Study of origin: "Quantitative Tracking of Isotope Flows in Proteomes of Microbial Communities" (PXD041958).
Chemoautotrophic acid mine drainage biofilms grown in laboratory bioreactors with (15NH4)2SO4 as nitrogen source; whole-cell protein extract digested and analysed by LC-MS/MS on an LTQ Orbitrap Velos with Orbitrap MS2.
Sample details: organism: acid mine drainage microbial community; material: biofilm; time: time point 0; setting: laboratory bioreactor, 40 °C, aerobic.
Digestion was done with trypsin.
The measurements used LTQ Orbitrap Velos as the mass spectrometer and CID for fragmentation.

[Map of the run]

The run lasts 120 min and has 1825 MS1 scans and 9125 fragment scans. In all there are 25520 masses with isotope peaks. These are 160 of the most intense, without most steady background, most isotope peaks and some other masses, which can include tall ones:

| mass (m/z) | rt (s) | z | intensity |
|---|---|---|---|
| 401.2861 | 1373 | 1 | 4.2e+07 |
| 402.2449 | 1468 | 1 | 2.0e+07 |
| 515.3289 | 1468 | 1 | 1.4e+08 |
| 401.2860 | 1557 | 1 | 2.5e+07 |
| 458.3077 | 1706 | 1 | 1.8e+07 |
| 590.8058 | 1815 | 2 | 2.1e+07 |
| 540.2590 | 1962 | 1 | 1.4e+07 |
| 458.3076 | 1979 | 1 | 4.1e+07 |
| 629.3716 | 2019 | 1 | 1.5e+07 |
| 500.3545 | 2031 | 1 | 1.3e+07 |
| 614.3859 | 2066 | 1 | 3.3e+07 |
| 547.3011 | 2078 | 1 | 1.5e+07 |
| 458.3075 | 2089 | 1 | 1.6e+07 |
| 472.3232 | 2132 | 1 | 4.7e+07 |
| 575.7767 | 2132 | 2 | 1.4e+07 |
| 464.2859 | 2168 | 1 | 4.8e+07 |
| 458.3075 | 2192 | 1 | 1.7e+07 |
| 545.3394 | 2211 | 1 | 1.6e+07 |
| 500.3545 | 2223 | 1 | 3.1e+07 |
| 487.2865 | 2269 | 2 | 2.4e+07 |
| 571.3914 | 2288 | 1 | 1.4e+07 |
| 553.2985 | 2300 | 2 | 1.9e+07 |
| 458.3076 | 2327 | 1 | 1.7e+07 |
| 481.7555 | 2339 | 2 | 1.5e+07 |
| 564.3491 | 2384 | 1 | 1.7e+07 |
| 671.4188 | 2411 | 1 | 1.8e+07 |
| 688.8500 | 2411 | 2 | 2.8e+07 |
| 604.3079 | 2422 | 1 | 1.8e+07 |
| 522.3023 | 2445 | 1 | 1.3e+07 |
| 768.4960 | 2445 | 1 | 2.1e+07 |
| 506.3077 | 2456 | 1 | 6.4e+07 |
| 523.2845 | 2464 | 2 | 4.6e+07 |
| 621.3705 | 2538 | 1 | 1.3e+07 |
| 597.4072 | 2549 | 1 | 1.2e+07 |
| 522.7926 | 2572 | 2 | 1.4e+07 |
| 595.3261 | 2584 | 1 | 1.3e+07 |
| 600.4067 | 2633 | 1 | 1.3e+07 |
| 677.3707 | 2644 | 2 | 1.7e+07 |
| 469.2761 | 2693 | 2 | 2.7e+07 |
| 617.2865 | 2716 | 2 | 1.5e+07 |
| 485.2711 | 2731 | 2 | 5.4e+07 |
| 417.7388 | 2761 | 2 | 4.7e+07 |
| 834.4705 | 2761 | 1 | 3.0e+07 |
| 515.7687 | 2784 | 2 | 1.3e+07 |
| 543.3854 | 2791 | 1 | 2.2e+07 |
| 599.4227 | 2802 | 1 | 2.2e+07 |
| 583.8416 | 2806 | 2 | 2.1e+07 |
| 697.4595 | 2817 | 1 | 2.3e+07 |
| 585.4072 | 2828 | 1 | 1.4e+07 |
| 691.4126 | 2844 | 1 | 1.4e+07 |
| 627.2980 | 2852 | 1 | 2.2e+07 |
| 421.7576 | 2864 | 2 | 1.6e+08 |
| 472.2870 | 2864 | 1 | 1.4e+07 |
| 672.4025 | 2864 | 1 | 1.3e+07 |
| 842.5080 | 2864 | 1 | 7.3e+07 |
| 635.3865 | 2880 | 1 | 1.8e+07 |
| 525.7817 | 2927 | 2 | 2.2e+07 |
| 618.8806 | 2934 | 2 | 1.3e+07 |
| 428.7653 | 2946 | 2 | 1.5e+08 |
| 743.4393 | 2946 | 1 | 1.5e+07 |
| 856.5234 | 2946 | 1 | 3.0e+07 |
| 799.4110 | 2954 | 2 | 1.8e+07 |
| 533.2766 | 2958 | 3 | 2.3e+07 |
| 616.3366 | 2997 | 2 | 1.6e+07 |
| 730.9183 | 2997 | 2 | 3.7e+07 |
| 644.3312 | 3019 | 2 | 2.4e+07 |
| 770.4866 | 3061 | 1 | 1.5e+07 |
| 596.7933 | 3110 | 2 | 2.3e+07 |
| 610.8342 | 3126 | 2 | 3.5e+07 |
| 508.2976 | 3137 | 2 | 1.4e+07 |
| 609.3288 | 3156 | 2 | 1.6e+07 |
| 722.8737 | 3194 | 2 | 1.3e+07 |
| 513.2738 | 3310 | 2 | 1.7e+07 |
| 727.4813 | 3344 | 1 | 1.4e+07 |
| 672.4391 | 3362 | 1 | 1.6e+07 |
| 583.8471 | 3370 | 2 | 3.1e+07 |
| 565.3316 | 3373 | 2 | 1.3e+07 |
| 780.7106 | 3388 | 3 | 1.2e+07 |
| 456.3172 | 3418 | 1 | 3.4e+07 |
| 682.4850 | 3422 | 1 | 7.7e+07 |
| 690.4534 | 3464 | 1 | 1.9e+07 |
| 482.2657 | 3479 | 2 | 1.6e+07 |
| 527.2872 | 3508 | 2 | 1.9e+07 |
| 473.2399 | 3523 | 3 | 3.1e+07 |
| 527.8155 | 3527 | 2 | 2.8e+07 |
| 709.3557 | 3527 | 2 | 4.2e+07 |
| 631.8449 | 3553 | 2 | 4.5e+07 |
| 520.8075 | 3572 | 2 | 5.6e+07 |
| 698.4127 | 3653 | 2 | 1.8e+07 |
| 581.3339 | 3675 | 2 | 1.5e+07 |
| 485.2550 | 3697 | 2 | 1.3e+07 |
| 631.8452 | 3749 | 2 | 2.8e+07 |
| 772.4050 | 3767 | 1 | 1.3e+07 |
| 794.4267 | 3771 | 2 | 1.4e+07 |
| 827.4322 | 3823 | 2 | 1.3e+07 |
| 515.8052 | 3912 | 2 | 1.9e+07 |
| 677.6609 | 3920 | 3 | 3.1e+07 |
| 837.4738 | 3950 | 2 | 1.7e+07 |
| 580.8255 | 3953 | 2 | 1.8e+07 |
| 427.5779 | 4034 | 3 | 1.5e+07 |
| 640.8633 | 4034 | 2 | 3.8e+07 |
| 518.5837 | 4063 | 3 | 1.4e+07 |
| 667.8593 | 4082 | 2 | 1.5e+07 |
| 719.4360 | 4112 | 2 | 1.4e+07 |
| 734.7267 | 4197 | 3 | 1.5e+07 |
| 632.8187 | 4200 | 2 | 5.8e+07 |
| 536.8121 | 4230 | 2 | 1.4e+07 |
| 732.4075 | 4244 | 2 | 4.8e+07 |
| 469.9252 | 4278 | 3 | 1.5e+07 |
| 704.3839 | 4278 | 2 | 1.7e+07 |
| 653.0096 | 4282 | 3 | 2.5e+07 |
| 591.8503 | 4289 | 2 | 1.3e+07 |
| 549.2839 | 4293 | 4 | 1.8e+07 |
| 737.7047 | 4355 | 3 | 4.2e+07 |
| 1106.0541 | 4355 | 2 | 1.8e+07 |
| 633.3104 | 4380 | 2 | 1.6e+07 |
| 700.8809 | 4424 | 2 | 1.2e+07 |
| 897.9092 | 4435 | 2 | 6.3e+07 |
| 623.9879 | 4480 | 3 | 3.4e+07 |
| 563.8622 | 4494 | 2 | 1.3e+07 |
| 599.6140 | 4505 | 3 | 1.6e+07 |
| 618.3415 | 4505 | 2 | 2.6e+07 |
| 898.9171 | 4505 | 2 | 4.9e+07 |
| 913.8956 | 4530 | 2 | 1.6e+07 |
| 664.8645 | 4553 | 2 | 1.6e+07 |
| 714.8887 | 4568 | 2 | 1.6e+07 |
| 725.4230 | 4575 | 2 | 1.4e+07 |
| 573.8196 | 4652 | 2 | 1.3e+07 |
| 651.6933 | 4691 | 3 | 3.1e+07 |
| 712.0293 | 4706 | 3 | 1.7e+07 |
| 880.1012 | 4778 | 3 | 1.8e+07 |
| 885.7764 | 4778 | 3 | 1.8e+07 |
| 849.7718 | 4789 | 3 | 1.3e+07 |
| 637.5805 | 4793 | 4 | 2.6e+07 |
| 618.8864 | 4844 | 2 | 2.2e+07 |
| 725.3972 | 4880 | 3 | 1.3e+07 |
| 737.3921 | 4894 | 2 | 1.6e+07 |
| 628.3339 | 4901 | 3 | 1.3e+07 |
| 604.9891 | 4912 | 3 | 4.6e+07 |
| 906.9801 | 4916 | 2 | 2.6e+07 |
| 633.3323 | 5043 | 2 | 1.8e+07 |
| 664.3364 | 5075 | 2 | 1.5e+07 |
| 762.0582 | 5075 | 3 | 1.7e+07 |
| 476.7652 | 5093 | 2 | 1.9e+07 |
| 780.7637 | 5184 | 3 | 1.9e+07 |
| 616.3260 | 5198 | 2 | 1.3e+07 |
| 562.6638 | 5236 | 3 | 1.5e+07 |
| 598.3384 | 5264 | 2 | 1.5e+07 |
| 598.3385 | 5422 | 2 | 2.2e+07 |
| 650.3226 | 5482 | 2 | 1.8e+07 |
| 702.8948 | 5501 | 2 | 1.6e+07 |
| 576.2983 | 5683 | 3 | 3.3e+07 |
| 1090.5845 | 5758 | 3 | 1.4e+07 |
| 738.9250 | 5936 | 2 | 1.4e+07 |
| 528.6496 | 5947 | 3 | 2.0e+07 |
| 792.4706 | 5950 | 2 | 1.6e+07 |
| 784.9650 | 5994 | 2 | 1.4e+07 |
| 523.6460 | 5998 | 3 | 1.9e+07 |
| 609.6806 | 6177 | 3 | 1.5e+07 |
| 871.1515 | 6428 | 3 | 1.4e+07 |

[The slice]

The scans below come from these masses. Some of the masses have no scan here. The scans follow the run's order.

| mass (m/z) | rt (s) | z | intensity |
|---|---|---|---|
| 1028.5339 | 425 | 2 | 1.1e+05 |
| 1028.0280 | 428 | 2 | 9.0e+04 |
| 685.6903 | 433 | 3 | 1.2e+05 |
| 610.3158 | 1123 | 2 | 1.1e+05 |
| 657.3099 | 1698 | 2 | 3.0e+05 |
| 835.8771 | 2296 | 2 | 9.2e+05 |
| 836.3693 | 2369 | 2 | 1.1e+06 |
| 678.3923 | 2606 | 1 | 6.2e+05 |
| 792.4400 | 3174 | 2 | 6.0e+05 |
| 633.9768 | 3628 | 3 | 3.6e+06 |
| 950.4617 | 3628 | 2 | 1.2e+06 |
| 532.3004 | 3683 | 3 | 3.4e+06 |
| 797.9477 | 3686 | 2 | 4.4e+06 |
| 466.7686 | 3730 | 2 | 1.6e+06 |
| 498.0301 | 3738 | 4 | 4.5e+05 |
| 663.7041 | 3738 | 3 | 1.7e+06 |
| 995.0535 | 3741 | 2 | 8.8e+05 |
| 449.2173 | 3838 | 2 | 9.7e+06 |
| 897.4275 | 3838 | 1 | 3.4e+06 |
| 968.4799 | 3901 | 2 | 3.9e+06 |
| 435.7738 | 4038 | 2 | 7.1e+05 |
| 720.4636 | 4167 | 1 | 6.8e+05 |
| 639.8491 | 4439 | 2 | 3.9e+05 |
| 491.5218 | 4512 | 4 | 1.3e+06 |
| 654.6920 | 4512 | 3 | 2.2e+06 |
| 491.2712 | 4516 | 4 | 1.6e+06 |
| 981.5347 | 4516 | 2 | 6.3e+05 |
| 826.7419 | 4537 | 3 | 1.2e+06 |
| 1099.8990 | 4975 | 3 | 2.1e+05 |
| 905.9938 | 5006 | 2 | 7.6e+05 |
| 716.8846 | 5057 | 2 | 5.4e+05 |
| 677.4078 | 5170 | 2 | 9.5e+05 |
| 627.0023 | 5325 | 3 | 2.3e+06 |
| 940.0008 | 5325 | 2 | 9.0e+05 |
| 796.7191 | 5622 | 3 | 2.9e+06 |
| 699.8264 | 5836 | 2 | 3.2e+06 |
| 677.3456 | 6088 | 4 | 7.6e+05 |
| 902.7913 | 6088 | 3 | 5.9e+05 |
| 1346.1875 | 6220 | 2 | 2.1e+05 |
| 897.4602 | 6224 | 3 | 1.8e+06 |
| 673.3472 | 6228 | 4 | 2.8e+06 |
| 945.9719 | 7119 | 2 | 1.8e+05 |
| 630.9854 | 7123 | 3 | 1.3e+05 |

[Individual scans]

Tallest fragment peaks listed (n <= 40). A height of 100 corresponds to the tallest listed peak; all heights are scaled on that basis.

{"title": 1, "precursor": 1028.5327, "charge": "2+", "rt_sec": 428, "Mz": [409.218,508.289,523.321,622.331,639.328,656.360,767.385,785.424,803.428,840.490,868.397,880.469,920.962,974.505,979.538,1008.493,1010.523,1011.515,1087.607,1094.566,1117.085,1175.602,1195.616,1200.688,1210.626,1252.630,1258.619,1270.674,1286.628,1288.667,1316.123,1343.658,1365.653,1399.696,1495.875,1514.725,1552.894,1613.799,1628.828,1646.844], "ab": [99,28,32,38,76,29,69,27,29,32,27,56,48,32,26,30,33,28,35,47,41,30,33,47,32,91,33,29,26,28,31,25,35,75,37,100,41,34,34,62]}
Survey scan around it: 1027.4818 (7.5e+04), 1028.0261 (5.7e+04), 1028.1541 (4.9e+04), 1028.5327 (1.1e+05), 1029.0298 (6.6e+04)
Assignments: 409.218 y(3), 508.289 y(4), 639.328 y(5), 767.385 y(6), 880.469 y(7), 979.538 y(8), 1094.566 y(9), 1195.616 y(10), 1252.630 y(11), 1399.696 y(12), 1514.725 y(13), 1613.799 y(14), 920.962 y(17)++, 656.360 b(7), 803.428 b(8), 1175.602 b(12), 1288.667 b(13), 1646.844 b(16), 523.321 b(6)-H2O, 785.424 b(8)-H2O, 1270.674 b(13)-H2O, 1628.828 b(16)-H2O
Putative peptide: TLGGLVDFGTDVLQMVSFR with an M+1 precursor (confident)

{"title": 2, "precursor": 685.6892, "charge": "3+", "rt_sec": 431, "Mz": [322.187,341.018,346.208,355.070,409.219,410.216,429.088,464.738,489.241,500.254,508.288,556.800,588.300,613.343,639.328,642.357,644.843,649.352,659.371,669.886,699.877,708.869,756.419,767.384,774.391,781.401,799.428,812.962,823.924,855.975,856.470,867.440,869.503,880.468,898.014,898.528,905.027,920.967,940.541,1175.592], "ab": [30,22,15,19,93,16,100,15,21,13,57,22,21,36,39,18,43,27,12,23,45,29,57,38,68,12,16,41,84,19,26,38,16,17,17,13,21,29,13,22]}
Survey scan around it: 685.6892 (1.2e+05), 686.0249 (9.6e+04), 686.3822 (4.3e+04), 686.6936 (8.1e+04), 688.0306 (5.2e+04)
Assignments: 322.187 y(2), 409.219 y(3), 508.288 y(4), 639.328 y(5), 767.384 y(6), 880.468 y(7), 920.967 y(17)++, 1175.592 b(12)
Putative peptide: TLGGLVDFGTDVLQMVSFR (probable)

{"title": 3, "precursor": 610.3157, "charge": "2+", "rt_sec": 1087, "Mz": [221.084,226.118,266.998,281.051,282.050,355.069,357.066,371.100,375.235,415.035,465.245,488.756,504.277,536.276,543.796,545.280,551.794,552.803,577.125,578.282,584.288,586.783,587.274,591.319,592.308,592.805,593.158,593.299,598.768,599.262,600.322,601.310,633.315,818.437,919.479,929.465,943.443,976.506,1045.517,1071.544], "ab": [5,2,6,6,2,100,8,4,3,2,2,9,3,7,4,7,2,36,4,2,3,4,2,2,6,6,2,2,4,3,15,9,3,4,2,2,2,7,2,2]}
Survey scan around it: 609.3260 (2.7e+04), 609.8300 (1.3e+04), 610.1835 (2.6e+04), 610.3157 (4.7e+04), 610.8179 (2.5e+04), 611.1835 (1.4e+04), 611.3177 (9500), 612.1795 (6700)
Assignments: 375.235 y(3), 504.277 y(4), 633.315 y(5), 818.437 y(7), 919.479 y(8), 976.506 y(9), 488.756 y(9)++, 552.803 y(10)++, 1045.517 b(10), 543.796 y(10)-H2O++, 226.118 b(2)-H2O, 601.310 precursor-H2O++
Putative peptide: DKGTGKEQ[Deamidated]SIR (confident)

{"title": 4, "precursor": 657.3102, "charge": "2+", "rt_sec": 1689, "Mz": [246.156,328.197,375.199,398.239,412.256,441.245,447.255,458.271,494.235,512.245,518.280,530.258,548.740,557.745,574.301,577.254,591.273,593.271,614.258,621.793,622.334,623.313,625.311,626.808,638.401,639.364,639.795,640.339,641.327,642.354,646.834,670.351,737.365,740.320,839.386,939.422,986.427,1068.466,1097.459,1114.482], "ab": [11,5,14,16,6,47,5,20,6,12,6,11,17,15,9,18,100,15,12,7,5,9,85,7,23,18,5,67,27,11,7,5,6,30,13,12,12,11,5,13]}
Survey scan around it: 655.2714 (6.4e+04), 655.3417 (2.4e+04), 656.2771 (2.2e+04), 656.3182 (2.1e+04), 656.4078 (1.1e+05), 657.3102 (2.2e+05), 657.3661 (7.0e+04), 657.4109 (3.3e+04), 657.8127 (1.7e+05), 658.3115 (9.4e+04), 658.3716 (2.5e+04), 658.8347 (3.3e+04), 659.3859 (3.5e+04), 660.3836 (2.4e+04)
Assignments: 246.156 y(2), 375.199 y(3), 577.254 y(5), 740.320 y(6), 839.386 y(7), 986.427 y(8), 1114.482 y(9), 557.745 y(9)++, 621.793 y(10)++, 328.197 b(3), 574.301 b(5), 737.365 b(6), 939.422 b(8), 1068.466 b(9), 1097.459 y(9)-NH3, 548.740 y(9)-H2O++, 625.311 precursor-CH4SO++
Putative peptide: AKQM[Oxidation]VYSDEAR (confident)

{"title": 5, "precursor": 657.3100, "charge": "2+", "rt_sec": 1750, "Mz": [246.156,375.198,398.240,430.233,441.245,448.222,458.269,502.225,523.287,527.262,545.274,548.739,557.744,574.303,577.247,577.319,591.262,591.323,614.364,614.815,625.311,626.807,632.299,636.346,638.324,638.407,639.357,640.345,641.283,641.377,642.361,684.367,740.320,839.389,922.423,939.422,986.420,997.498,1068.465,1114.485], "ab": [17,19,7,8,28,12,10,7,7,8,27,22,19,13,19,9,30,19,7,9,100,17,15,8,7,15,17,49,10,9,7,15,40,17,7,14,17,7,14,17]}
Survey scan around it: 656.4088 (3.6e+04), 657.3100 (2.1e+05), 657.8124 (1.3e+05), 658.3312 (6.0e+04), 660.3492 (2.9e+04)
The same precursor as scan 4. Recurring here: that scan's b(9), y(2), y(3), y(6), y(7), y(8), y(9) and y(9)++.
Assignments: 246.156 y(2), 375.198 y(3), 740.320 y(6), 839.389 y(7), 986.420 y(8), 1114.485 y(9), 557.744 y(9)++, 574.303 b(5), 939.422 b(8), 1068.465 b(9), 922.423 y(8)-CH4SO, 548.739 y(9)-H2O++, 625.311 precursor-CH4SO++
Putative peptide: AKQM[Oxidation]VYSDEAR (confident)

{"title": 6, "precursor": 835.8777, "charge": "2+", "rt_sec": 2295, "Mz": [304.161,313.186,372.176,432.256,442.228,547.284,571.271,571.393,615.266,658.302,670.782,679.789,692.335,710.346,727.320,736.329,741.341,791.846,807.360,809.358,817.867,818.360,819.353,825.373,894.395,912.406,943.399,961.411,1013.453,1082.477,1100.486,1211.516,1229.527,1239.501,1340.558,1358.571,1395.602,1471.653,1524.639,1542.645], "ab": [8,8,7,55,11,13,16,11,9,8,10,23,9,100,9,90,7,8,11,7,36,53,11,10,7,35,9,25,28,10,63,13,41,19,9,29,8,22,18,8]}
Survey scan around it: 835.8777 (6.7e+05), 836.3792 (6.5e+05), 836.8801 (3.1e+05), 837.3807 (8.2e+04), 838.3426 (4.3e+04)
Assignments: 432.256 y(3), 547.284 y(4), 710.346 y(5), 825.373 y(6), 912.406 y(7), 1013.453 y(8), 1100.486 y(9), 1229.527 y(10), 615.266 y(10)++, 1358.571 y(11), 679.789 y(11)++, 1471.653 y(12), 736.329 y(12)++, 313.186 b(3), 442.228 b(4), 571.271 b(5), 658.302 b(6), 961.411 b(9), 1239.501 b(11), 1395.602 b(12), 1524.639 b(13), 692.335 y(5)-H2O, 807.360 y(6)-H2O, 894.395 y(7)-H2O, 1082.477 y(9)-H2O, 1211.516 y(10)-H2O, 1340.558 y(11)-H2O, 670.782 y(11)-H2O++, 727.320 y(12)-H2O++, 791.846 y(13)-NH3++, 741.341 b(7)-H2O, 943.399 b(9)-H2O, 372.176 int. IEE
Putative peptide: AQIEESTSDYDREK (confident)

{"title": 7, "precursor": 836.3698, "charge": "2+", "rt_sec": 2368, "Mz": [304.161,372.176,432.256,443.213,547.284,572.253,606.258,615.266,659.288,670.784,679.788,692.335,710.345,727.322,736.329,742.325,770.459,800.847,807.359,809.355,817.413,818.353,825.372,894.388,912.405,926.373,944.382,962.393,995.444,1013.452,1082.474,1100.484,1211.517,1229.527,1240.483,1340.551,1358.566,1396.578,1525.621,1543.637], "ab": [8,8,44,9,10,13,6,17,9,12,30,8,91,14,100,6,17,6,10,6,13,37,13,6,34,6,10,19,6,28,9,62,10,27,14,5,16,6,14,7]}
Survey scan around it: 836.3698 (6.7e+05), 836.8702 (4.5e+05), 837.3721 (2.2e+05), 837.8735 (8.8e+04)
Compared with scan 6, the neutral mass is about 0.98 Da heavier. Recurring here: that scan's y(7), y(8), y(9), y(10), y(10)++, y(11), y(11)++ and y(12)++. Moved by the same mass: scan 6's b(4) to 443.213, b(5) to 572.253, b(6) to 659.288, b(9) to 962.393, b(11) to 1240.483.
Assignments: 432.256 y(3), 547.284 y(4), 710.345 y(5), 825.372 y(6), 912.405 y(7), 1013.452 y(8), 1100.484 y(9), 1229.527 y(10), 615.266 y(10)++, 1358.566 y(11), 679.788 y(11)++, 736.329 y(12)++, 800.847 y(13)++, 443.213 b(4), 572.253 b(5), 659.288 b(6), 962.393 b(9), 1240.483 b(11), 1396.578 b(12), 1525.621 b(13), 692.335 y(5)-H2O, 807.359 y(6)-H2O, 894.388 y(7)-H2O, 995.444 y(8)-H2O, 1082.474 y(9)-H2O, 1211.517 y(10)-H2O, 606.258 y(10)-H2O++, 1340.551 y(11)-H2O, 670.784 y(11)-H2O++, 727.322 y(12)-H2O++, 742.325 b(7)-H2O, 944.382 b(9)-H2O, 372.176 int. Q[Deamidated]IE
Putative peptide: AQ[Deamidated]IEESTSDYDREK (confident)

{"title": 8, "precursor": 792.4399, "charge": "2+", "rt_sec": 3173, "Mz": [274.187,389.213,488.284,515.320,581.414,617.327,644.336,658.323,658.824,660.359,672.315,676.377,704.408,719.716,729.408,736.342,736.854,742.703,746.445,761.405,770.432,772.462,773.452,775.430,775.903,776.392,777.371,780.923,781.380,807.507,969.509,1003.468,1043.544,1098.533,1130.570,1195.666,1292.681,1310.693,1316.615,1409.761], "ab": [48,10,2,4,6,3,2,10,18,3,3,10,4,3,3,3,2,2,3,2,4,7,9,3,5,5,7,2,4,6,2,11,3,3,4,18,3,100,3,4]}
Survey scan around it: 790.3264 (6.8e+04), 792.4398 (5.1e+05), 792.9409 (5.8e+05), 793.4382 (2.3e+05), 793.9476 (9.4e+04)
Assignments: 274.187 y(2), 389.213 y(3), 777.371 y(7), 1003.468 y(9), 581.414 b(5), 807.507 b(7), 1195.666 b(11), 1310.693 b(12), 1409.761 b(13), 1292.681 b(12)-H2O
Putative peptide: VILVRPETTADDVR (probable)

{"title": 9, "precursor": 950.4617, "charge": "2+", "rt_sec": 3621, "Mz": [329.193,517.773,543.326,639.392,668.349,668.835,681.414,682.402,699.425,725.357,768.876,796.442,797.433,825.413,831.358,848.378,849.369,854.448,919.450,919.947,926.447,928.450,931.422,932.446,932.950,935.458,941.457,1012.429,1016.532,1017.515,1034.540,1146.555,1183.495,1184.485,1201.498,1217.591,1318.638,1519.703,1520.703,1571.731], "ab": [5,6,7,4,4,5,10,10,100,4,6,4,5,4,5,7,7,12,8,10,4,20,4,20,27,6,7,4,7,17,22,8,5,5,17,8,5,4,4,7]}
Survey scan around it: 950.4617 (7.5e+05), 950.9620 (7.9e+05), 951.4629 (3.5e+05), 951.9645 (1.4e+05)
Assignments: 329.193 y(3), 699.425 y(6), 1034.540 y(9), 517.773 y(9)++, 725.357 y(13)++, 768.876 y(14)++, 825.413 y(15)++, 1201.498 b(11), 1571.731 b(14), 681.414 y(6)-H2O, 682.402 y(6)-NH3, 796.442 y(7)-H2O, 797.433 y(7)-NH3, 854.448 y(8)-NH3, 1016.532 y(9)-H2O, 1017.515 y(9)-NH3, 1146.555 y(10)-NH3, 1217.591 y(11)-NH3, 1318.638 y(12)-NH3, 1519.703 y(14)-NH3, 848.378 b(8)-H2O, 849.369 b(8)-NH3, 1012.429 b(9)-NH3, 1183.495 b(11)-H2O, 1184.485 b(11)-NH3, 941.457 precursor-H2O++, 1520.703 y(14)-NH3 iso1
Putative peptide: YSISNTAEYGDLTRGPR (probable)

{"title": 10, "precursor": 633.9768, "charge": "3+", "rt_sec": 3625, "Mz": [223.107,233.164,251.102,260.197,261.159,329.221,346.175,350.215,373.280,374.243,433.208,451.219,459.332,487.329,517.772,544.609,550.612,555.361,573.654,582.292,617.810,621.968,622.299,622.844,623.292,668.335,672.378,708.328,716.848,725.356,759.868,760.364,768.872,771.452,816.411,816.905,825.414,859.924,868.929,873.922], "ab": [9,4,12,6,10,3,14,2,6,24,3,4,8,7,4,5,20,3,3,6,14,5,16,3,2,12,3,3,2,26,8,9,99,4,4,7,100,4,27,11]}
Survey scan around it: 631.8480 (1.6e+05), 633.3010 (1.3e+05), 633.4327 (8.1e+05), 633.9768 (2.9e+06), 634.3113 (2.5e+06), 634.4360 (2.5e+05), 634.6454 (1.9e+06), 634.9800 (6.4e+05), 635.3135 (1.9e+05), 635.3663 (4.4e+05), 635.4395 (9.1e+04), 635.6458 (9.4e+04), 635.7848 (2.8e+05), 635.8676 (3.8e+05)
Same neutral mass as scan 9, in a different charge state and at about the same time. Shared peaks include that scan's y(9)++, y(13)++, y(14)++ and y(15)++.
Assignments: 350.215 y(6)++, 517.772 y(9)++, 582.292 y(10)++, 617.810 y(11)++, 668.335 y(12)++, 725.356 y(13)++, 768.872 y(14)++, 825.414 y(15)++, 550.612 y(15)+++, 868.929 y(16)++, 251.102 b(2), 451.219 b(4), 716.848 y(13)-NH3++, 759.868 y(14)-H2O++, 760.364 y(14)-NH3++, 816.411 y(15)-H2O++, 816.905 y(15)-NH3++, 859.924 y(16)-H2O++, 346.175 b(3)-H2O, 433.208 b(4)-H2O, 223.107 a(2)
Putative peptide: YSISNTAEYGDLTRGPR (confident)

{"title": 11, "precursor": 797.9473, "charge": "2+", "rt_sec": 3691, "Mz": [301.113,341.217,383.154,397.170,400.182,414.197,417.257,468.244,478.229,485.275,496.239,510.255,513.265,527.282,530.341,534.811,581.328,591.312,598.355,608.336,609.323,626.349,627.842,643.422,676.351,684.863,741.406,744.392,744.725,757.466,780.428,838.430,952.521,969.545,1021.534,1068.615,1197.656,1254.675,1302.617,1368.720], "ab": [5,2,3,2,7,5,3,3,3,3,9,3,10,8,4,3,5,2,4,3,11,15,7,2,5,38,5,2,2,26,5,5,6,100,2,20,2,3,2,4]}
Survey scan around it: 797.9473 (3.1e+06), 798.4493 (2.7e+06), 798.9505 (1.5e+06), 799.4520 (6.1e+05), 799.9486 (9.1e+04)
Assignments: 417.257 y(3), 530.341 y(4), 643.422 y(5), 757.466 y(6), 969.545 y(8), 485.275 y(8)++, 1068.615 y(9), 534.811 y(9)++, 1197.656 y(10), 1254.675 y(11), 627.842 y(11)++, 1368.720 y(12), 684.863 y(12)++, 741.406 y(13)++, 341.217 b(3), 527.282 b(5), 626.349 b(6), 838.430 b(8), 952.521 y(8)-NH3, 676.351 y(12)-NH3++, 510.255 b(5)-NH3, 608.336 b(6)-H2O, 609.323 b(6)-NH3, 598.355 a(6), 301.113 int. NGE, 400.182 int. NGEV, 414.197 int. INGE
Putative peptide: IINGEVPDNLLNKR (confident)

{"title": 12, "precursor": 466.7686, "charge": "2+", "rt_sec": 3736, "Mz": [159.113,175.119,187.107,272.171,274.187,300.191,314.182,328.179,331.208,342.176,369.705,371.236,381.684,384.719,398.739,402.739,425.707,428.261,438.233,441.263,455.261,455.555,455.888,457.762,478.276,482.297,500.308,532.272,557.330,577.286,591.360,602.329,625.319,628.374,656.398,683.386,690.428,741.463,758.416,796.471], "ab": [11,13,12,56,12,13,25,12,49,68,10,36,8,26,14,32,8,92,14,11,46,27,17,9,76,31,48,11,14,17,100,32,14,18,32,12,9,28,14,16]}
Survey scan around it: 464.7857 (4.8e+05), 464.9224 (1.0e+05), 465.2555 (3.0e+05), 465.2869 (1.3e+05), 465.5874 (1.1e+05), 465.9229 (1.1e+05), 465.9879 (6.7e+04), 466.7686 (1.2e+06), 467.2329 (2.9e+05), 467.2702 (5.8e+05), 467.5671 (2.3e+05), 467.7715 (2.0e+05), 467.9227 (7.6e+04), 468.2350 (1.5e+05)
Assignments: no assignments
Putative peptide: no confident match

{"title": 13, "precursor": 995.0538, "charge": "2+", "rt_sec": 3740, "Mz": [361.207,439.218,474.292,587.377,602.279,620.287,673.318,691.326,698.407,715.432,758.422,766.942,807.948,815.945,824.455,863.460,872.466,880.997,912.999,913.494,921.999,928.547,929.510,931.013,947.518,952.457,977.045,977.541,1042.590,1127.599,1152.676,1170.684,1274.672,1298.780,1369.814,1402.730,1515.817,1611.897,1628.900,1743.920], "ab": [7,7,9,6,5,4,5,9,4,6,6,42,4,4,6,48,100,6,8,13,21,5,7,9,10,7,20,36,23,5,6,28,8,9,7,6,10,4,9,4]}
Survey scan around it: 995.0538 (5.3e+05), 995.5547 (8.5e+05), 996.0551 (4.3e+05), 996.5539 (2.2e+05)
Assignments: 361.207 y(3), 474.292 y(4), 587.377 y(5), 715.432 y(6), 928.547 y(8), 1042.590 y(9), 1170.684 y(10), 1298.780 y(11), 1369.814 y(12), 766.942 y(13)++, 824.455 y(14)++, 880.997 y(15)++, 620.287 b(5), 691.326 b(6), 947.518 b(8), 1274.672 b(11), 1402.730 b(12), 1515.817 b(13), 1628.900 b(14), 1743.920 b(15), 872.466 b(15)++, 921.999 b(16)++, 698.407 y(6)-NH3, 1152.676 y(10)-H2O, 815.945 y(14)-NH3++, 439.218 b(4)-H2O, 602.279 b(5)-H2O, 673.318 b(6)-H2O, 929.510 b(8)-H2O, 863.460 b(15)-H2O++, 912.999 b(16)-H2O++, 913.494 b(16)-NH3++
Putative peptide: EVLDYAKKNNVQIIDVK (confident)

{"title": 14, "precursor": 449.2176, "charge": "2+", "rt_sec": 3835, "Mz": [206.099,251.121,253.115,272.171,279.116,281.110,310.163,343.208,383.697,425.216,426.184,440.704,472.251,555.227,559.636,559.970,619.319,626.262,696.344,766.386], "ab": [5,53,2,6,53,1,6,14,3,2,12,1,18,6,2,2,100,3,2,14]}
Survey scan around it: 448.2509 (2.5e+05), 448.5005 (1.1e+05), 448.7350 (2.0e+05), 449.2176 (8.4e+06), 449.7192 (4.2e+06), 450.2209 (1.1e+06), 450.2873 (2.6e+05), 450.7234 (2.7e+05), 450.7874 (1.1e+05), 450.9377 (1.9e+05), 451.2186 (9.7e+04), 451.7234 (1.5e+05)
Assignments: 272.171 y(2), 343.208 y(3), 472.251 y(4), 619.319 y(5), 310.163 y(5)++, 766.386 y(6), 383.697 y(6)++, 279.116 b(2), 426.184 b(3), 555.227 b(4), 626.262 b(5), 251.121 a(2), 440.704 precursor-NH3++
Putative peptide: MFFEAPR (confident)

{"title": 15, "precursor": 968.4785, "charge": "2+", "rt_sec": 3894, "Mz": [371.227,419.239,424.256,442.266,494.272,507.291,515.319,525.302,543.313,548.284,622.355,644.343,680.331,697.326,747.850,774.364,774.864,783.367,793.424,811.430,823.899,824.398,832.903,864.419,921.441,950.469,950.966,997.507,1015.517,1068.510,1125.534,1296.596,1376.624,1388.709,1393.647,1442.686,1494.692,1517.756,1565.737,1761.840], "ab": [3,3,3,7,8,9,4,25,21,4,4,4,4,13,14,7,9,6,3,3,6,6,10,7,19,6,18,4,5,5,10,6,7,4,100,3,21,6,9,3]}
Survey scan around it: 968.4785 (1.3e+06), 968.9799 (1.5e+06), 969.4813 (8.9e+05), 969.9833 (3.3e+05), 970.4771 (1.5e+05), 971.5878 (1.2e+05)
Assignments: 494.272 y(4), 680.331 y(6), 864.419 y(8), 921.441 y(9), 1068.510 y(10), 1125.534 y(11), 1296.596 y(13), 1393.647 y(14), 697.326 y(14)++, 1494.692 y(15), 747.850 y(15)++, 1565.737 y(16), 783.367 y(16)++, 832.903 y(17)++, 371.227 b(4), 442.266 b(5), 543.313 b(6), 811.430 b(9), 1015.517 b(11), 1442.686 b(16), 1761.840 b(19), 419.239 y(3)-H2O, 1376.624 y(14)-NH3, 774.364 y(16)-H2O++, 823.899 y(17)-H2O++, 824.398 y(17)-NH3++, 424.256 b(5)-H2O, 525.302 b(6)-H2O, 622.355 b(7)-H2O, 793.424 b(9)-H2O, 997.507 b(11)-H2O, 515.319 a(6), 774.864 y(16)-H2O++ iso1
Putative peptide: TGIVATPGNGFGPSGEGYVR (confident)

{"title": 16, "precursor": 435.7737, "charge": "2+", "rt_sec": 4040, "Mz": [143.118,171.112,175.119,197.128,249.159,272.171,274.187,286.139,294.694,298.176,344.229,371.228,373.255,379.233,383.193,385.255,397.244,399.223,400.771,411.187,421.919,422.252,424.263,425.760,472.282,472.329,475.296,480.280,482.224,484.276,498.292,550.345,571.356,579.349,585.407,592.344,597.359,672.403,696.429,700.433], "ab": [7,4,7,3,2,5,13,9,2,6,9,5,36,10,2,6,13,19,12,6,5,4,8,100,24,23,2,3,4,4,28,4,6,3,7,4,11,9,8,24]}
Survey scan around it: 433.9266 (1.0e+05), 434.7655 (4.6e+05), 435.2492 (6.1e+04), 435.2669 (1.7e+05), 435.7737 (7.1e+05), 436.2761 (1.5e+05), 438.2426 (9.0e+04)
Assignments: 175.119 y(1), 274.187 y(2), 373.255 y(3), 585.407 y(5), 700.433 y(6), 171.112 b(2), 286.139 b(3), 399.223 b(4), 498.292 b(5), 597.359 b(6), 696.429 b(7), 480.280 b(5)-H2O, 579.349 b(6)-H2O, 143.118 a(2), 371.228 a(4)
Putative peptide: GLDLVVVR (confident)

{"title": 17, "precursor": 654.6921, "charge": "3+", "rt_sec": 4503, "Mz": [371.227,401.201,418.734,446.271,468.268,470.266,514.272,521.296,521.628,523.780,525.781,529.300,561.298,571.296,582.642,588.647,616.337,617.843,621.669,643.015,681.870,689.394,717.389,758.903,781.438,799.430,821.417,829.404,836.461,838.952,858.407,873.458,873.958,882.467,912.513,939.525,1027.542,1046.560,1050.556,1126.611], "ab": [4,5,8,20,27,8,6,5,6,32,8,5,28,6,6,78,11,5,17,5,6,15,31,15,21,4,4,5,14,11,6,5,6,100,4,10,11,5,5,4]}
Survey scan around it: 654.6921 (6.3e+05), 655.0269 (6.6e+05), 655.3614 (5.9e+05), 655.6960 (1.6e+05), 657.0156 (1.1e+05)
Assignments: 446.271 y(4), 561.298 y(5), 689.394 y(6), 836.461 y(7), 418.734 y(7)++, 468.268 y(8)++, 1050.556 y(9), 525.781 y(9)++, 617.843 y(11)++, 681.870 y(12)++, 717.389 y(13)++, 781.438 y(14)++, 838.952 y(15)++, 882.467 y(16)++, 588.647 y(16)+++, 621.669 y(17)+++, 401.201 b(4), 529.300 b(5), 799.430 b(8), 912.513 b(9), 1027.542 b(10), 514.272 b(10)++, 1126.611 b(11), 758.903 b(14)++, 873.458 y(16)-H2O++, 873.958 y(16)-NH3++
Putative peptide: VVSDKAQAIDVFKDLASR (confident)

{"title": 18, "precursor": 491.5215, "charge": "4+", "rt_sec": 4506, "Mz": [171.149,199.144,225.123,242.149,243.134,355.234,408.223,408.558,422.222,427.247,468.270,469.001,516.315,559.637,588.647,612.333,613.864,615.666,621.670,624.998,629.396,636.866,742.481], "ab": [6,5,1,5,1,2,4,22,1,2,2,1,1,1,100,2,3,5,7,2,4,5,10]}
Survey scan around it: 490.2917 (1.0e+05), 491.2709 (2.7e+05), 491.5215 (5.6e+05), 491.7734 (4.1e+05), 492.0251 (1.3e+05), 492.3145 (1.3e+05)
Assignments: 468.270 y(8)++, 559.637 y(15)+++, 588.647 y(16)+++, 621.670 y(17)+++, 199.144 b(2), 171.149 a(2)
Putative peptide: VVSDKAQAIDVFKDLASR with an M+1 precursor (possible)

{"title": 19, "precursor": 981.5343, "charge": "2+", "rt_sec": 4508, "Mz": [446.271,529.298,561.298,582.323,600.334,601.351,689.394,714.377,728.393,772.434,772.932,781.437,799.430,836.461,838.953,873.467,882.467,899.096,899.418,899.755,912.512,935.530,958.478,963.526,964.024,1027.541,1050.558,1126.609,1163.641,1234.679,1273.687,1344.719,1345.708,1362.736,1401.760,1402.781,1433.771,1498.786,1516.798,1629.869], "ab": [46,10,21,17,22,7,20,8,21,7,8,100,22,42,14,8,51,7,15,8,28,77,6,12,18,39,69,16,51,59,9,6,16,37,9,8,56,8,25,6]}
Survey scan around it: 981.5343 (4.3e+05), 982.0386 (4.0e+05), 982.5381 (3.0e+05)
Same neutral mass as scan 17, in a different charge state and at about the same time. Shared peaks include scan 17's y(4), y(5), y(6), y(7), y(9), y(14)++, y(15)++ and y(16)++.
Assignments: 446.271 y(4), 561.298 y(5), 689.394 y(6), 836.461 y(7), 935.530 y(8), 1050.558 y(9), 1163.641 y(10), 582.323 y(10)++, 1234.679 y(11), 1362.736 y(12), 1433.771 y(13), 781.437 y(14)++, 838.953 y(15)++, 882.467 y(16)++, 529.298 b(5), 600.334 b(6), 728.393 b(7), 799.430 b(8), 912.512 b(9), 1027.541 b(10), 1126.609 b(11), 1273.687 b(12), 1401.760 b(13), 1516.798 b(14), 1629.869 b(15), 1344.719 y(12)-H2O, 1345.708 y(12)-NH3, 772.434 y(14)-H2O++, 873.467 y(16)-H2O++, 1498.786 b(14)-H2O, 772.932 y(14)-H2O++ iso1
Putative peptide: VVSDKAQAIDVFKDLASR (confident)

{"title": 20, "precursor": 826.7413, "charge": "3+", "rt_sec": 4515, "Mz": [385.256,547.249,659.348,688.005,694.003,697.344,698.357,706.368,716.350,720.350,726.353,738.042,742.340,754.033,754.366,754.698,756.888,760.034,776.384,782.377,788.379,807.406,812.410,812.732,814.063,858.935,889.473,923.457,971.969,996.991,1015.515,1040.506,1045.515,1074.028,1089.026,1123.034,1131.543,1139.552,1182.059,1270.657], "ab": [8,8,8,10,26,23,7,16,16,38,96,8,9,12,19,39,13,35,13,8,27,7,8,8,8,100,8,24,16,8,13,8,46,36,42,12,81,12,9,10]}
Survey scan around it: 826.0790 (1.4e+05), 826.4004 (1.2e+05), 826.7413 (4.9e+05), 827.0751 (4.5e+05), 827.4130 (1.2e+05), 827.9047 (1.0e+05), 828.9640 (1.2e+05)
Assignments: 547.249 y(5), 776.384 y(7), 889.473 y(8), 971.969 y(17)++, 1040.506 y(18)++, 1089.026 y(19)++, 726.353 y(19)+++, 1139.552 y(20)++, 760.034 y(20)+++
Putative peptide: SITPHTEFEAEAYILTKEEGGR (probable)

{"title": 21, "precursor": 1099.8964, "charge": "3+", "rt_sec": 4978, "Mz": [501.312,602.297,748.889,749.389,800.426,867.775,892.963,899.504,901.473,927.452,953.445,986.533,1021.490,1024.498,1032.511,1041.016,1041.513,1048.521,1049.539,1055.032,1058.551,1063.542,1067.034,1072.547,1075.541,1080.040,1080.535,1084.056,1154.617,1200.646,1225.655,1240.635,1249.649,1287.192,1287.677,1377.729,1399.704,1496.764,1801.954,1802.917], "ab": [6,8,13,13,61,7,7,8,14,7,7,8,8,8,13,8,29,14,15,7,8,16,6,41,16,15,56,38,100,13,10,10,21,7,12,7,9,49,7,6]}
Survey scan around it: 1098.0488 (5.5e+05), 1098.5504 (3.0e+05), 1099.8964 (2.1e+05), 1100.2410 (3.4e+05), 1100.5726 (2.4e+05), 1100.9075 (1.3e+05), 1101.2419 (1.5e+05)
Assignments: 501.312 y(4), 800.426 y(7), 899.504 y(8), 986.533 y(9), 1154.617 y(11), 1225.655 y(12), 1399.704 y(14), 1496.764 y(15), 748.889 y(15)++, 1049.539 y(20)++, 1200.646 b(11), 1801.954 b(16), 901.473 b(16)++, 1072.547 b(20)++, 1249.649 b(24)++, 1041.016 y(20)-NH3++, 892.963 b(16)-NH3++, 1063.542 b(20)-H2O++, 1240.635 b(24)-H2O++, 749.389 y(15)++ iso1
Putative peptide: EITKESLQSAIKDMNLPSSAPASVPSDVLNR (probable)

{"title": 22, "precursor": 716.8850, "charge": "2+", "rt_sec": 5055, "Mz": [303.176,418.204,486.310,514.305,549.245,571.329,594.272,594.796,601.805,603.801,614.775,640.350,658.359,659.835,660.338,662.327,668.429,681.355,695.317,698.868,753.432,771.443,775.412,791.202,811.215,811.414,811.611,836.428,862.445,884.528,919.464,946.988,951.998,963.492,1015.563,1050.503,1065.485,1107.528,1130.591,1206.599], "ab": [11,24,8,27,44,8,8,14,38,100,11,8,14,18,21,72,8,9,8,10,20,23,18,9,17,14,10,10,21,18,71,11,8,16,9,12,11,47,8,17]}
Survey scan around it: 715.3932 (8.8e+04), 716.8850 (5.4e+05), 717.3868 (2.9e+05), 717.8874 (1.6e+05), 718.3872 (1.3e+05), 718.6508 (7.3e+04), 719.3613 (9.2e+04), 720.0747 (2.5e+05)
Assignments: 303.176 y(3), 418.204 y(4), 549.245 y(5), 662.327 y(6), 775.412 y(7), 862.445 y(8), 919.464 y(9), 1050.503 y(10), 1107.528 y(11), 1206.599 y(12), 603.801 y(12)++, 660.338 y(13)++, 514.305 b(5), 571.329 b(6), 658.359 b(7), 771.443 b(8), 884.528 b(9), 1015.563 b(10), 1130.591 b(11), 594.796 y(12)-H2O++, 640.350 b(7)-H2O, 753.432 b(8)-H2O, 486.310 a(5)
Putative peptide: ILVGMGSIIMDGAR (confident)

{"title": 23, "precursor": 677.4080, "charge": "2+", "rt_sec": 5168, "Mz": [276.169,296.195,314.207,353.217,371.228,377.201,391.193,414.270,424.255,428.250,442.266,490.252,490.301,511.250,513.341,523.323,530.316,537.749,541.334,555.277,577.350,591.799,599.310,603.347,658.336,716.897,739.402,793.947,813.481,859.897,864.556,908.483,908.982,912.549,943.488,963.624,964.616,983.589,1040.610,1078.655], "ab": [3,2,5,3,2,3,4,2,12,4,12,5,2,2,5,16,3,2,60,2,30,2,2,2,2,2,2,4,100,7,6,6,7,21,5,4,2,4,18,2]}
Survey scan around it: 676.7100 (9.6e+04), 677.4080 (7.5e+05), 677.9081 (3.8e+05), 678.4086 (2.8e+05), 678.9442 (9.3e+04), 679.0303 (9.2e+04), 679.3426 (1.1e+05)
Assignments: 276.169 y(2), 391.193 y(3), 603.347 y(5), 813.481 y(7), 912.549 y(8), 983.589 y(9), 1040.610 y(10), 577.350 y(11)++, 314.207 b(3), 371.228 b(4), 442.266 b(5), 541.334 b(6), 864.556 b(9), 963.624 b(10), 1078.655 b(11), 296.195 b(3)-H2O, 353.217 b(4)-H2O, 424.255 b(5)-H2O, 523.323 b(6)-H2O, 414.270 a(5), 513.341 a(6)
Putative peptide: SLIGAVPLIVDTR (confident)

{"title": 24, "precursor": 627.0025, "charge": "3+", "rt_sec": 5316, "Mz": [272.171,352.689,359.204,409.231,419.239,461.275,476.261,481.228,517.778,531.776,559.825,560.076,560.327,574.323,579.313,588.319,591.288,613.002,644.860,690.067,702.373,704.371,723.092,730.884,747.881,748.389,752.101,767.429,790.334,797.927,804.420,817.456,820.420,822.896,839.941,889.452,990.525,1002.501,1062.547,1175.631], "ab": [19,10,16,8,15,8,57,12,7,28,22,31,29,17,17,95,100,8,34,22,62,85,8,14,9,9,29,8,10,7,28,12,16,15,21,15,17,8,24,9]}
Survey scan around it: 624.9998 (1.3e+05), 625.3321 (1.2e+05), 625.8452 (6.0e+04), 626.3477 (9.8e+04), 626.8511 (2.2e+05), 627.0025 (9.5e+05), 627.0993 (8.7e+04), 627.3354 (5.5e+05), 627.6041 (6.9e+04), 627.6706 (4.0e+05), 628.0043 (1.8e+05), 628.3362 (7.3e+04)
Assignments: 272.171 y(2), 419.239 y(3), 476.261 y(4), 591.288 y(5), 704.371 y(6), 352.689 y(6)++, 817.456 y(7), 409.231 y(7)++, 747.881 y(13)++, 839.941 y(15)++, 1062.547 b(10), 531.776 b(10)++, 1175.631 b(11), 588.319 b(11)++, 644.860 b(12)++, 702.373 b(13)++, 730.884 b(14)++, 804.420 b(15)++, 579.313 b(11)-H2O++, 748.389 y(13)++ iso1
Putative peptide: ISALDKETGFILDGFPR (confident)

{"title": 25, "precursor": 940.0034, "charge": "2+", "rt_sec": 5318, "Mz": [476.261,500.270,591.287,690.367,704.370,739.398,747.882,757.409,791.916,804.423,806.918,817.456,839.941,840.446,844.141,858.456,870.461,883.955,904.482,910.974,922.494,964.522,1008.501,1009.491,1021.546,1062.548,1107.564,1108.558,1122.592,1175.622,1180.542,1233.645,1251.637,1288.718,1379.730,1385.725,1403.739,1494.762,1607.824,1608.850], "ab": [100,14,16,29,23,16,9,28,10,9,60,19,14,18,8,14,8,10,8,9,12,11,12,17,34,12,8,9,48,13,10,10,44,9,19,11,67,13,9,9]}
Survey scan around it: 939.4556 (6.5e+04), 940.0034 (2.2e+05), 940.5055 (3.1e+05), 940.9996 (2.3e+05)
Same neutral mass as scan 24, at another charge and at about the same time. Shared peaks include that scan's b(11), b(15)++, y(4), y(5), y(6), y(7), y(13)++ and y(15)++.
Assignments: 476.261 y(4), 591.287 y(5), 704.370 y(6), 817.456 y(7), 964.522 y(8), 1021.546 y(9), 1122.592 y(10), 1251.637 y(11), 1379.730 y(12), 690.367 y(12)++, 1494.762 y(13), 747.882 y(13)++, 839.941 y(15)++, 500.270 b(5), 757.409 b(7), 858.456 b(8), 1062.548 b(10), 1175.622 b(11), 1288.718 b(12), 1403.739 b(13), 1607.824 b(15), 804.423 b(15)++, 739.398 b(7)-H2O, 840.446 b(8)-H2O, 1385.725 b(13)-H2O
Putative peptide: ISALDKETGFILDGFPR (confident)

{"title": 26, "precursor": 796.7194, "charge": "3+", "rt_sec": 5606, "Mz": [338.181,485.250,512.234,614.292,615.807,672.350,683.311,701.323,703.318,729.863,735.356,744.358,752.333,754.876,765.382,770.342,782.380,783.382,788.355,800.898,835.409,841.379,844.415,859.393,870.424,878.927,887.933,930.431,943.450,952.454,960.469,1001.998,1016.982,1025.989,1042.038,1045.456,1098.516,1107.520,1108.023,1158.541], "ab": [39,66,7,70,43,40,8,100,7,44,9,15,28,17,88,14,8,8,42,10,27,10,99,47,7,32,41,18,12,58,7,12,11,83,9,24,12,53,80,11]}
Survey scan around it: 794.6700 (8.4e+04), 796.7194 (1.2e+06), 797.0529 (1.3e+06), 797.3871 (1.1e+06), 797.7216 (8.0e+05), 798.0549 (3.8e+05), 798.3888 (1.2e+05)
Assignments: 338.181 y(2), 485.250 y(3), 614.292 y(4), 701.323 y(5), 788.355 y(6), 859.393 y(7), 930.431 y(8), 1045.456 y(9), 1158.541 y(10), 615.807 b(12)++, 672.350 b(13)++, 729.863 b(14)++, 765.382 b(15)++, 800.898 b(16)++, 844.415 b(17)++, 887.933 b(18)++, 952.454 b(19)++, 1025.989 b(20)++, 1107.520 b(21)++, 683.311 y(5)-H2O, 770.342 y(6)-H2O, 841.379 y(7)-H2O, 835.409 b(17)-H2O++, 878.927 b(18)-H2O++, 943.450 b(19)-H2O++, 1016.982 b(20)-H2O++, 1098.516 b(21)-H2O++, 512.234 int. PGEEV, 1108.023 b(21)++ iso1
Putative peptide: AGYRPGEEVSLALDAASSEFYR (probable)

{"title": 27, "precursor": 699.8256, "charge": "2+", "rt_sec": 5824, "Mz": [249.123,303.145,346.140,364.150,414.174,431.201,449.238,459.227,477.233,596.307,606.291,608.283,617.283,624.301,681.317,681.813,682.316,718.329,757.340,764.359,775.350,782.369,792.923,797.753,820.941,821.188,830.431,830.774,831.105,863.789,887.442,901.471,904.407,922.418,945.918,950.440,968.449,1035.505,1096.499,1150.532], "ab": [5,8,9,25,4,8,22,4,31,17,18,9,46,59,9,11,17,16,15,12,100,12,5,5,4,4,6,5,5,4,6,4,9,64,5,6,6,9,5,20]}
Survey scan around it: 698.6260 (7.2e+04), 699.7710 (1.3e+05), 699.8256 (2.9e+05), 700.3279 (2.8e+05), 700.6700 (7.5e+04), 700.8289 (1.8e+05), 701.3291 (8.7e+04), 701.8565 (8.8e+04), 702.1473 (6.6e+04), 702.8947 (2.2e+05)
Assignments: 303.145 y(2), 431.201 y(3), 617.283 y(4), 718.329 y(5), 775.350 y(6), 922.418 y(7), 1035.505 y(8), 1150.532 y(9), 249.123 b(2), 364.150 b(3), 477.233 b(4), 624.301 b(5), 681.317 b(6), 782.369 b(7), 968.449 b(8), 1096.499 b(9), 414.174 y(3)-NH3, 757.340 y(6)-H2O, 904.407 y(7)-H2O, 346.140 b(3)-H2O, 459.227 b(4)-H2O, 606.291 b(5)-H2O, 764.359 b(7)-H2O, 950.440 b(8)-H2O, 608.283 b(10)-H2O++, 449.238 a(4), 596.307 a(5)
Putative peptide: FTDLFGTWQHF (confident)

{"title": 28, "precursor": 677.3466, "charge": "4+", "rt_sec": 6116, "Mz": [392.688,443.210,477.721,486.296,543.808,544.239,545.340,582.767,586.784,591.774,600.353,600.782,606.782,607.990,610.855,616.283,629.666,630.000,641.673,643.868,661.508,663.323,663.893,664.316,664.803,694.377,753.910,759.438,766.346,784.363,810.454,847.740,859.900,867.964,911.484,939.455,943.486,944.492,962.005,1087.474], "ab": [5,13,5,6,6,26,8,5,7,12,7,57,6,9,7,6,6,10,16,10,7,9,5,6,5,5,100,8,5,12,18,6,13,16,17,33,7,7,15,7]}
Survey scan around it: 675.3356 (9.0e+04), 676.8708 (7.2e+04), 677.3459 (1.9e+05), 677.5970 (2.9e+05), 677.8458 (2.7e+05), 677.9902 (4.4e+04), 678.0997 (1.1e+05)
Assignments: 545.340 y(4), 759.438 y(6), 486.296 y(8)++, 543.808 y(9)++, 600.353 y(10)++, 643.868 y(11)++, 753.910 y(13)++, 810.454 y(14)++, 867.964 y(15)++, 911.484 y(16)++, 607.990 y(16)+++, 962.005 y(17)++, 641.673 y(17)+++, 784.363 b(7), 392.688 b(7)++, 443.210 b(8)++, 1087.474 b(10), 544.239 b(10)++, 600.782 b(11)++, 477.721 b(9)-H2O++, 591.774 b(11)-H2O++
Putative peptide: M[Oxidation]IHAESVTSDLYGSLDLVVDKLER (probable)

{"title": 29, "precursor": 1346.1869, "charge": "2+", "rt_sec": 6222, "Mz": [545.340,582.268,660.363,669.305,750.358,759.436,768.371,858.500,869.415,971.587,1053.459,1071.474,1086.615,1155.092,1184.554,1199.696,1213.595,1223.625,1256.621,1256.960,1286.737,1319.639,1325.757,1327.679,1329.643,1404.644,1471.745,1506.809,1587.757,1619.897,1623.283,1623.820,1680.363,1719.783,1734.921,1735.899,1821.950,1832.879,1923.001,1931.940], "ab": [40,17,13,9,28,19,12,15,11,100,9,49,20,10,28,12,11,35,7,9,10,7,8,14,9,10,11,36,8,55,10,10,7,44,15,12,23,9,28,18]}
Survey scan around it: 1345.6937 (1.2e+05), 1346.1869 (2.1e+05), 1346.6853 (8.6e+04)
Assignments: 545.340 y(4), 660.363 y(5), 759.436 y(6), 858.500 y(7), 971.587 y(8), 1086.615 y(9), 1199.696 y(10), 1286.737 y(11), 1506.809 y(13), 1619.897 y(14), 1734.921 y(15), 1821.950 y(16), 1923.001 y(17), 1155.092 y(21)++, 1223.625 y(22)++, 582.268 b(5), 669.305 b(6), 768.371 b(7), 869.415 b(8), 1071.474 b(10), 1184.554 b(11), 1404.644 b(13), 1719.783 b(16), 1832.879 b(17), 1931.940 b(18), 750.358 b(7)-H2O, 1053.459 b(10)-H2O
Putative peptide: MIHAESVTSDLYGSLDLVVDKLER with an M+1 precursor (confident)

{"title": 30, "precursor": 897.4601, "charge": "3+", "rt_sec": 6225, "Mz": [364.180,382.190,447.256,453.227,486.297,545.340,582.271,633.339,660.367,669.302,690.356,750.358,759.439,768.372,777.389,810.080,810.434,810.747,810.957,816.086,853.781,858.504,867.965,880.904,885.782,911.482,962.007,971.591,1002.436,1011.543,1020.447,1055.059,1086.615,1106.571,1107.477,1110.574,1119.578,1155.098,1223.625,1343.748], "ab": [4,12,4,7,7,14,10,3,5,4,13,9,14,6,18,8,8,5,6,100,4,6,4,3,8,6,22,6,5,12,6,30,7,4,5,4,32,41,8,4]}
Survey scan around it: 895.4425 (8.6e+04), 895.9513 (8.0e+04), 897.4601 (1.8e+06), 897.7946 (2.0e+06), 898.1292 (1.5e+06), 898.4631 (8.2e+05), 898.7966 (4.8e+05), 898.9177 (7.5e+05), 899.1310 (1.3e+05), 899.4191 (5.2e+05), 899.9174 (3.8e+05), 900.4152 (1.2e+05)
Compared with scan 28, this peptide measures about 16.00 Da lighter. The peaks in common include that scan's y(4), y(6), y(8)++, y(15)++, y(16)++ and y(17)++. Shifted by that mass: scan 28's b(7) to 768.372.
Assignments: 545.340 y(4), 660.367 y(5), 759.439 y(6), 858.504 y(7), 971.591 y(8), 486.297 y(8)++, 1086.615 y(9), 1343.748 y(12), 867.965 y(15)++, 911.482 y(16)++, 962.007 y(17)++, 1011.543 y(18)++, 1055.059 y(19)++, 1119.578 y(20)++, 1155.098 y(21)++, 1223.625 y(22)++, 816.086 y(22)+++, 853.781 y(23)+++, 382.190 b(3), 453.227 b(4), 582.271 b(5), 669.302 b(6), 768.372 b(7), 1110.574 y(20)-H2O++, 364.180 b(3)-H2O, 750.358 b(7)-H2O
Putative peptide: MIHAESVTSDLYGSLDLVVDKLER (confident)

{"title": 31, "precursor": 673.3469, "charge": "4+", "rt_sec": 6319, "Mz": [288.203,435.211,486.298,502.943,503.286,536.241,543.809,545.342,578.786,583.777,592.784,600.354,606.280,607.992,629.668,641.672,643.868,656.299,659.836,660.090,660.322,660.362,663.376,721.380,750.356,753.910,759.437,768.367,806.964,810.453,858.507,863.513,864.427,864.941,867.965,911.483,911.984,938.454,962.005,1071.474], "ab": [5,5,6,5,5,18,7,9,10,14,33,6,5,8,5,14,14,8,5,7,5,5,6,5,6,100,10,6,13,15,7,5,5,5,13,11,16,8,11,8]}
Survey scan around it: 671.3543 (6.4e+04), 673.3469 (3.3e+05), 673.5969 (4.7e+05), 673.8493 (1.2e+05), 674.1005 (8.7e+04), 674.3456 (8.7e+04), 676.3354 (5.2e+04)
Same neutral mass as scan 30, in a different charge state, but 2 min later. Recurring here: scan 30's y(4), y(5), y(6), y(7), y(8)++, y(15)++, y(16)++ and y(17)++.
Assignments: 545.342 y(4), 660.362 y(5), 759.437 y(6), 858.507 y(7), 486.298 y(8)++, 543.809 y(9)++, 600.354 y(10)++, 643.868 y(11)++, 753.910 y(13)++, 502.943 y(13)+++, 810.453 y(14)++, 867.965 y(15)++, 911.483 y(16)++, 607.992 y(16)+++, 962.005 y(17)++, 641.672 y(17)+++, 768.367 b(7), 435.211 b(8)++, 1071.474 b(10), 536.241 b(10)++, 592.784 b(11)++, 663.376 y(12)-H2O++, 750.356 b(7)-H2O, 583.777 b(11)-H2O++, 911.984 y(16)++ iso1
Putative peptide: MIHAESVTSDLYGSLDLVVDKLER (confident)

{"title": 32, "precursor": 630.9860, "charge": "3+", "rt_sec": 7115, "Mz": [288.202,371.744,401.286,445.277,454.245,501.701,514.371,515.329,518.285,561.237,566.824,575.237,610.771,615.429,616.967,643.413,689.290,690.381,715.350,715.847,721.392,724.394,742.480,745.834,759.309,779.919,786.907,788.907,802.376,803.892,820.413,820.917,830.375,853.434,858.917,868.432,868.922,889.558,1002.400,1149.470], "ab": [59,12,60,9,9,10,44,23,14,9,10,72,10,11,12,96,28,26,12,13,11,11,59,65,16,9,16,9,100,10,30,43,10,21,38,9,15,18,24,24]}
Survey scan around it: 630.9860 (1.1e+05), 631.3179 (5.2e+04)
Assignments: 288.202 y(2), 401.286 y(3), 514.371 y(4), 643.413 y(5), 742.480 y(6), 371.744 y(6)++, 445.277 y(7)++, 566.824 y(9)++, 724.394 y(12)++, 788.907 y(13)++, 853.434 y(14)++, 759.309 b(7), 1002.400 b(9), 1149.470 b(10)
Putative peptide: NAEESDIDQFVELILR (confident)

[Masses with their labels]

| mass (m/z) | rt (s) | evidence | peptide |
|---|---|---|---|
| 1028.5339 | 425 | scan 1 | TLGGLVDFGTDVLQMVSFR with an M+1 precursor |
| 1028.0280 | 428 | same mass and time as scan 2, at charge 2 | TLGGLVDFGTDVLQMVSFR |
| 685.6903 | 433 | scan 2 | TLGGLVDFGTDVLQMVSFR |
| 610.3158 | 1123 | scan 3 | DKGTGKEQ[Deamidated]SIR |
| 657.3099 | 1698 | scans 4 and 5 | AKQM[Oxidation]VYSDEAR |
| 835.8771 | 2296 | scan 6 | AQIEESTSDYDREK |
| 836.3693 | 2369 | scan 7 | AQ[Deamidated]IEESTSDYDREK |
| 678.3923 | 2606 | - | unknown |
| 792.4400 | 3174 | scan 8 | VILVRPETTADDVR |
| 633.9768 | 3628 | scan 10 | YSISNTAEYGDLTRGPR |
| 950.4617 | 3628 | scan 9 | YSISNTAEYGDLTRGPR |
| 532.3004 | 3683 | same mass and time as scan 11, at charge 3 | IINGEVPDNLLNKR |
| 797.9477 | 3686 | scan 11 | IINGEVPDNLLNKR |
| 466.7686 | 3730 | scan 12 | unknown |
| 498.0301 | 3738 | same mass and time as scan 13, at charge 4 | EVLDYAKKNNVQIIDVK |
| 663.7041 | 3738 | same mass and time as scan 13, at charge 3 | EVLDYAKKNNVQIIDVK |
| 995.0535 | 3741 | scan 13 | EVLDYAKKNNVQIIDVK |
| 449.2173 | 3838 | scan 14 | MFFEAPR |
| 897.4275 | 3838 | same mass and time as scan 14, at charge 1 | MFFEAPR |
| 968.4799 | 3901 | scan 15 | TGIVATPGNGFGPSGEGYVR |
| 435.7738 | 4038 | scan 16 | GLDLVVVR |
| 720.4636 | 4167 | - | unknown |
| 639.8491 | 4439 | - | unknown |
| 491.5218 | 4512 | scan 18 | VVSDKAQAIDVFKDLASR with an M+1 precursor (uncertain) |
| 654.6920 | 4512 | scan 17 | VVSDKAQAIDVFKDLASR |
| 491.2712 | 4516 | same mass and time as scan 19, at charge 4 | VVSDKAQAIDVFKDLASR |
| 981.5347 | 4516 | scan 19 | VVSDKAQAIDVFKDLASR |
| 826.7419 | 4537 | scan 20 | SITPHTEFEAEAYILTKEEGGR |
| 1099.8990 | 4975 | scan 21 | EITKESLQSAIKDMNLPSSAPASVPSDVLNR |
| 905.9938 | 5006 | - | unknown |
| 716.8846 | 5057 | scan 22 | ILVGMGSIIMDGAR |
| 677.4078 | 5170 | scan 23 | SLIGAVPLIVDTR |
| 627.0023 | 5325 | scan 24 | ISALDKETGFILDGFPR |
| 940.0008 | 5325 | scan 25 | ISALDKETGFILDGFPR |
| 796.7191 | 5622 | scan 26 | AGYRPGEEVSLALDAASSEFYR |
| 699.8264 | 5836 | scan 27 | FTDLFGTWQHF |
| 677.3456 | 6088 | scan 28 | M[Oxidation]IHAESVTSDLYGSLDLVVDKLER |
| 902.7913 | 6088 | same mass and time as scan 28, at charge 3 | M[Oxidation]IHAESVTSDLYGSLDLVVDKLER |
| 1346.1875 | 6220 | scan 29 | MIHAESVTSDLYGSLDLVVDKLER with an M+1 precursor |
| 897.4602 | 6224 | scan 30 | MIHAESVTSDLYGSLDLVVDKLER |
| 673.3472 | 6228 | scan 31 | MIHAESVTSDLYGSLDLVVDKLER |
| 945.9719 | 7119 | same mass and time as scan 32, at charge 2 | NAEESDIDQFVELILR |
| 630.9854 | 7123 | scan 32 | NAEESDIDQFVELILR |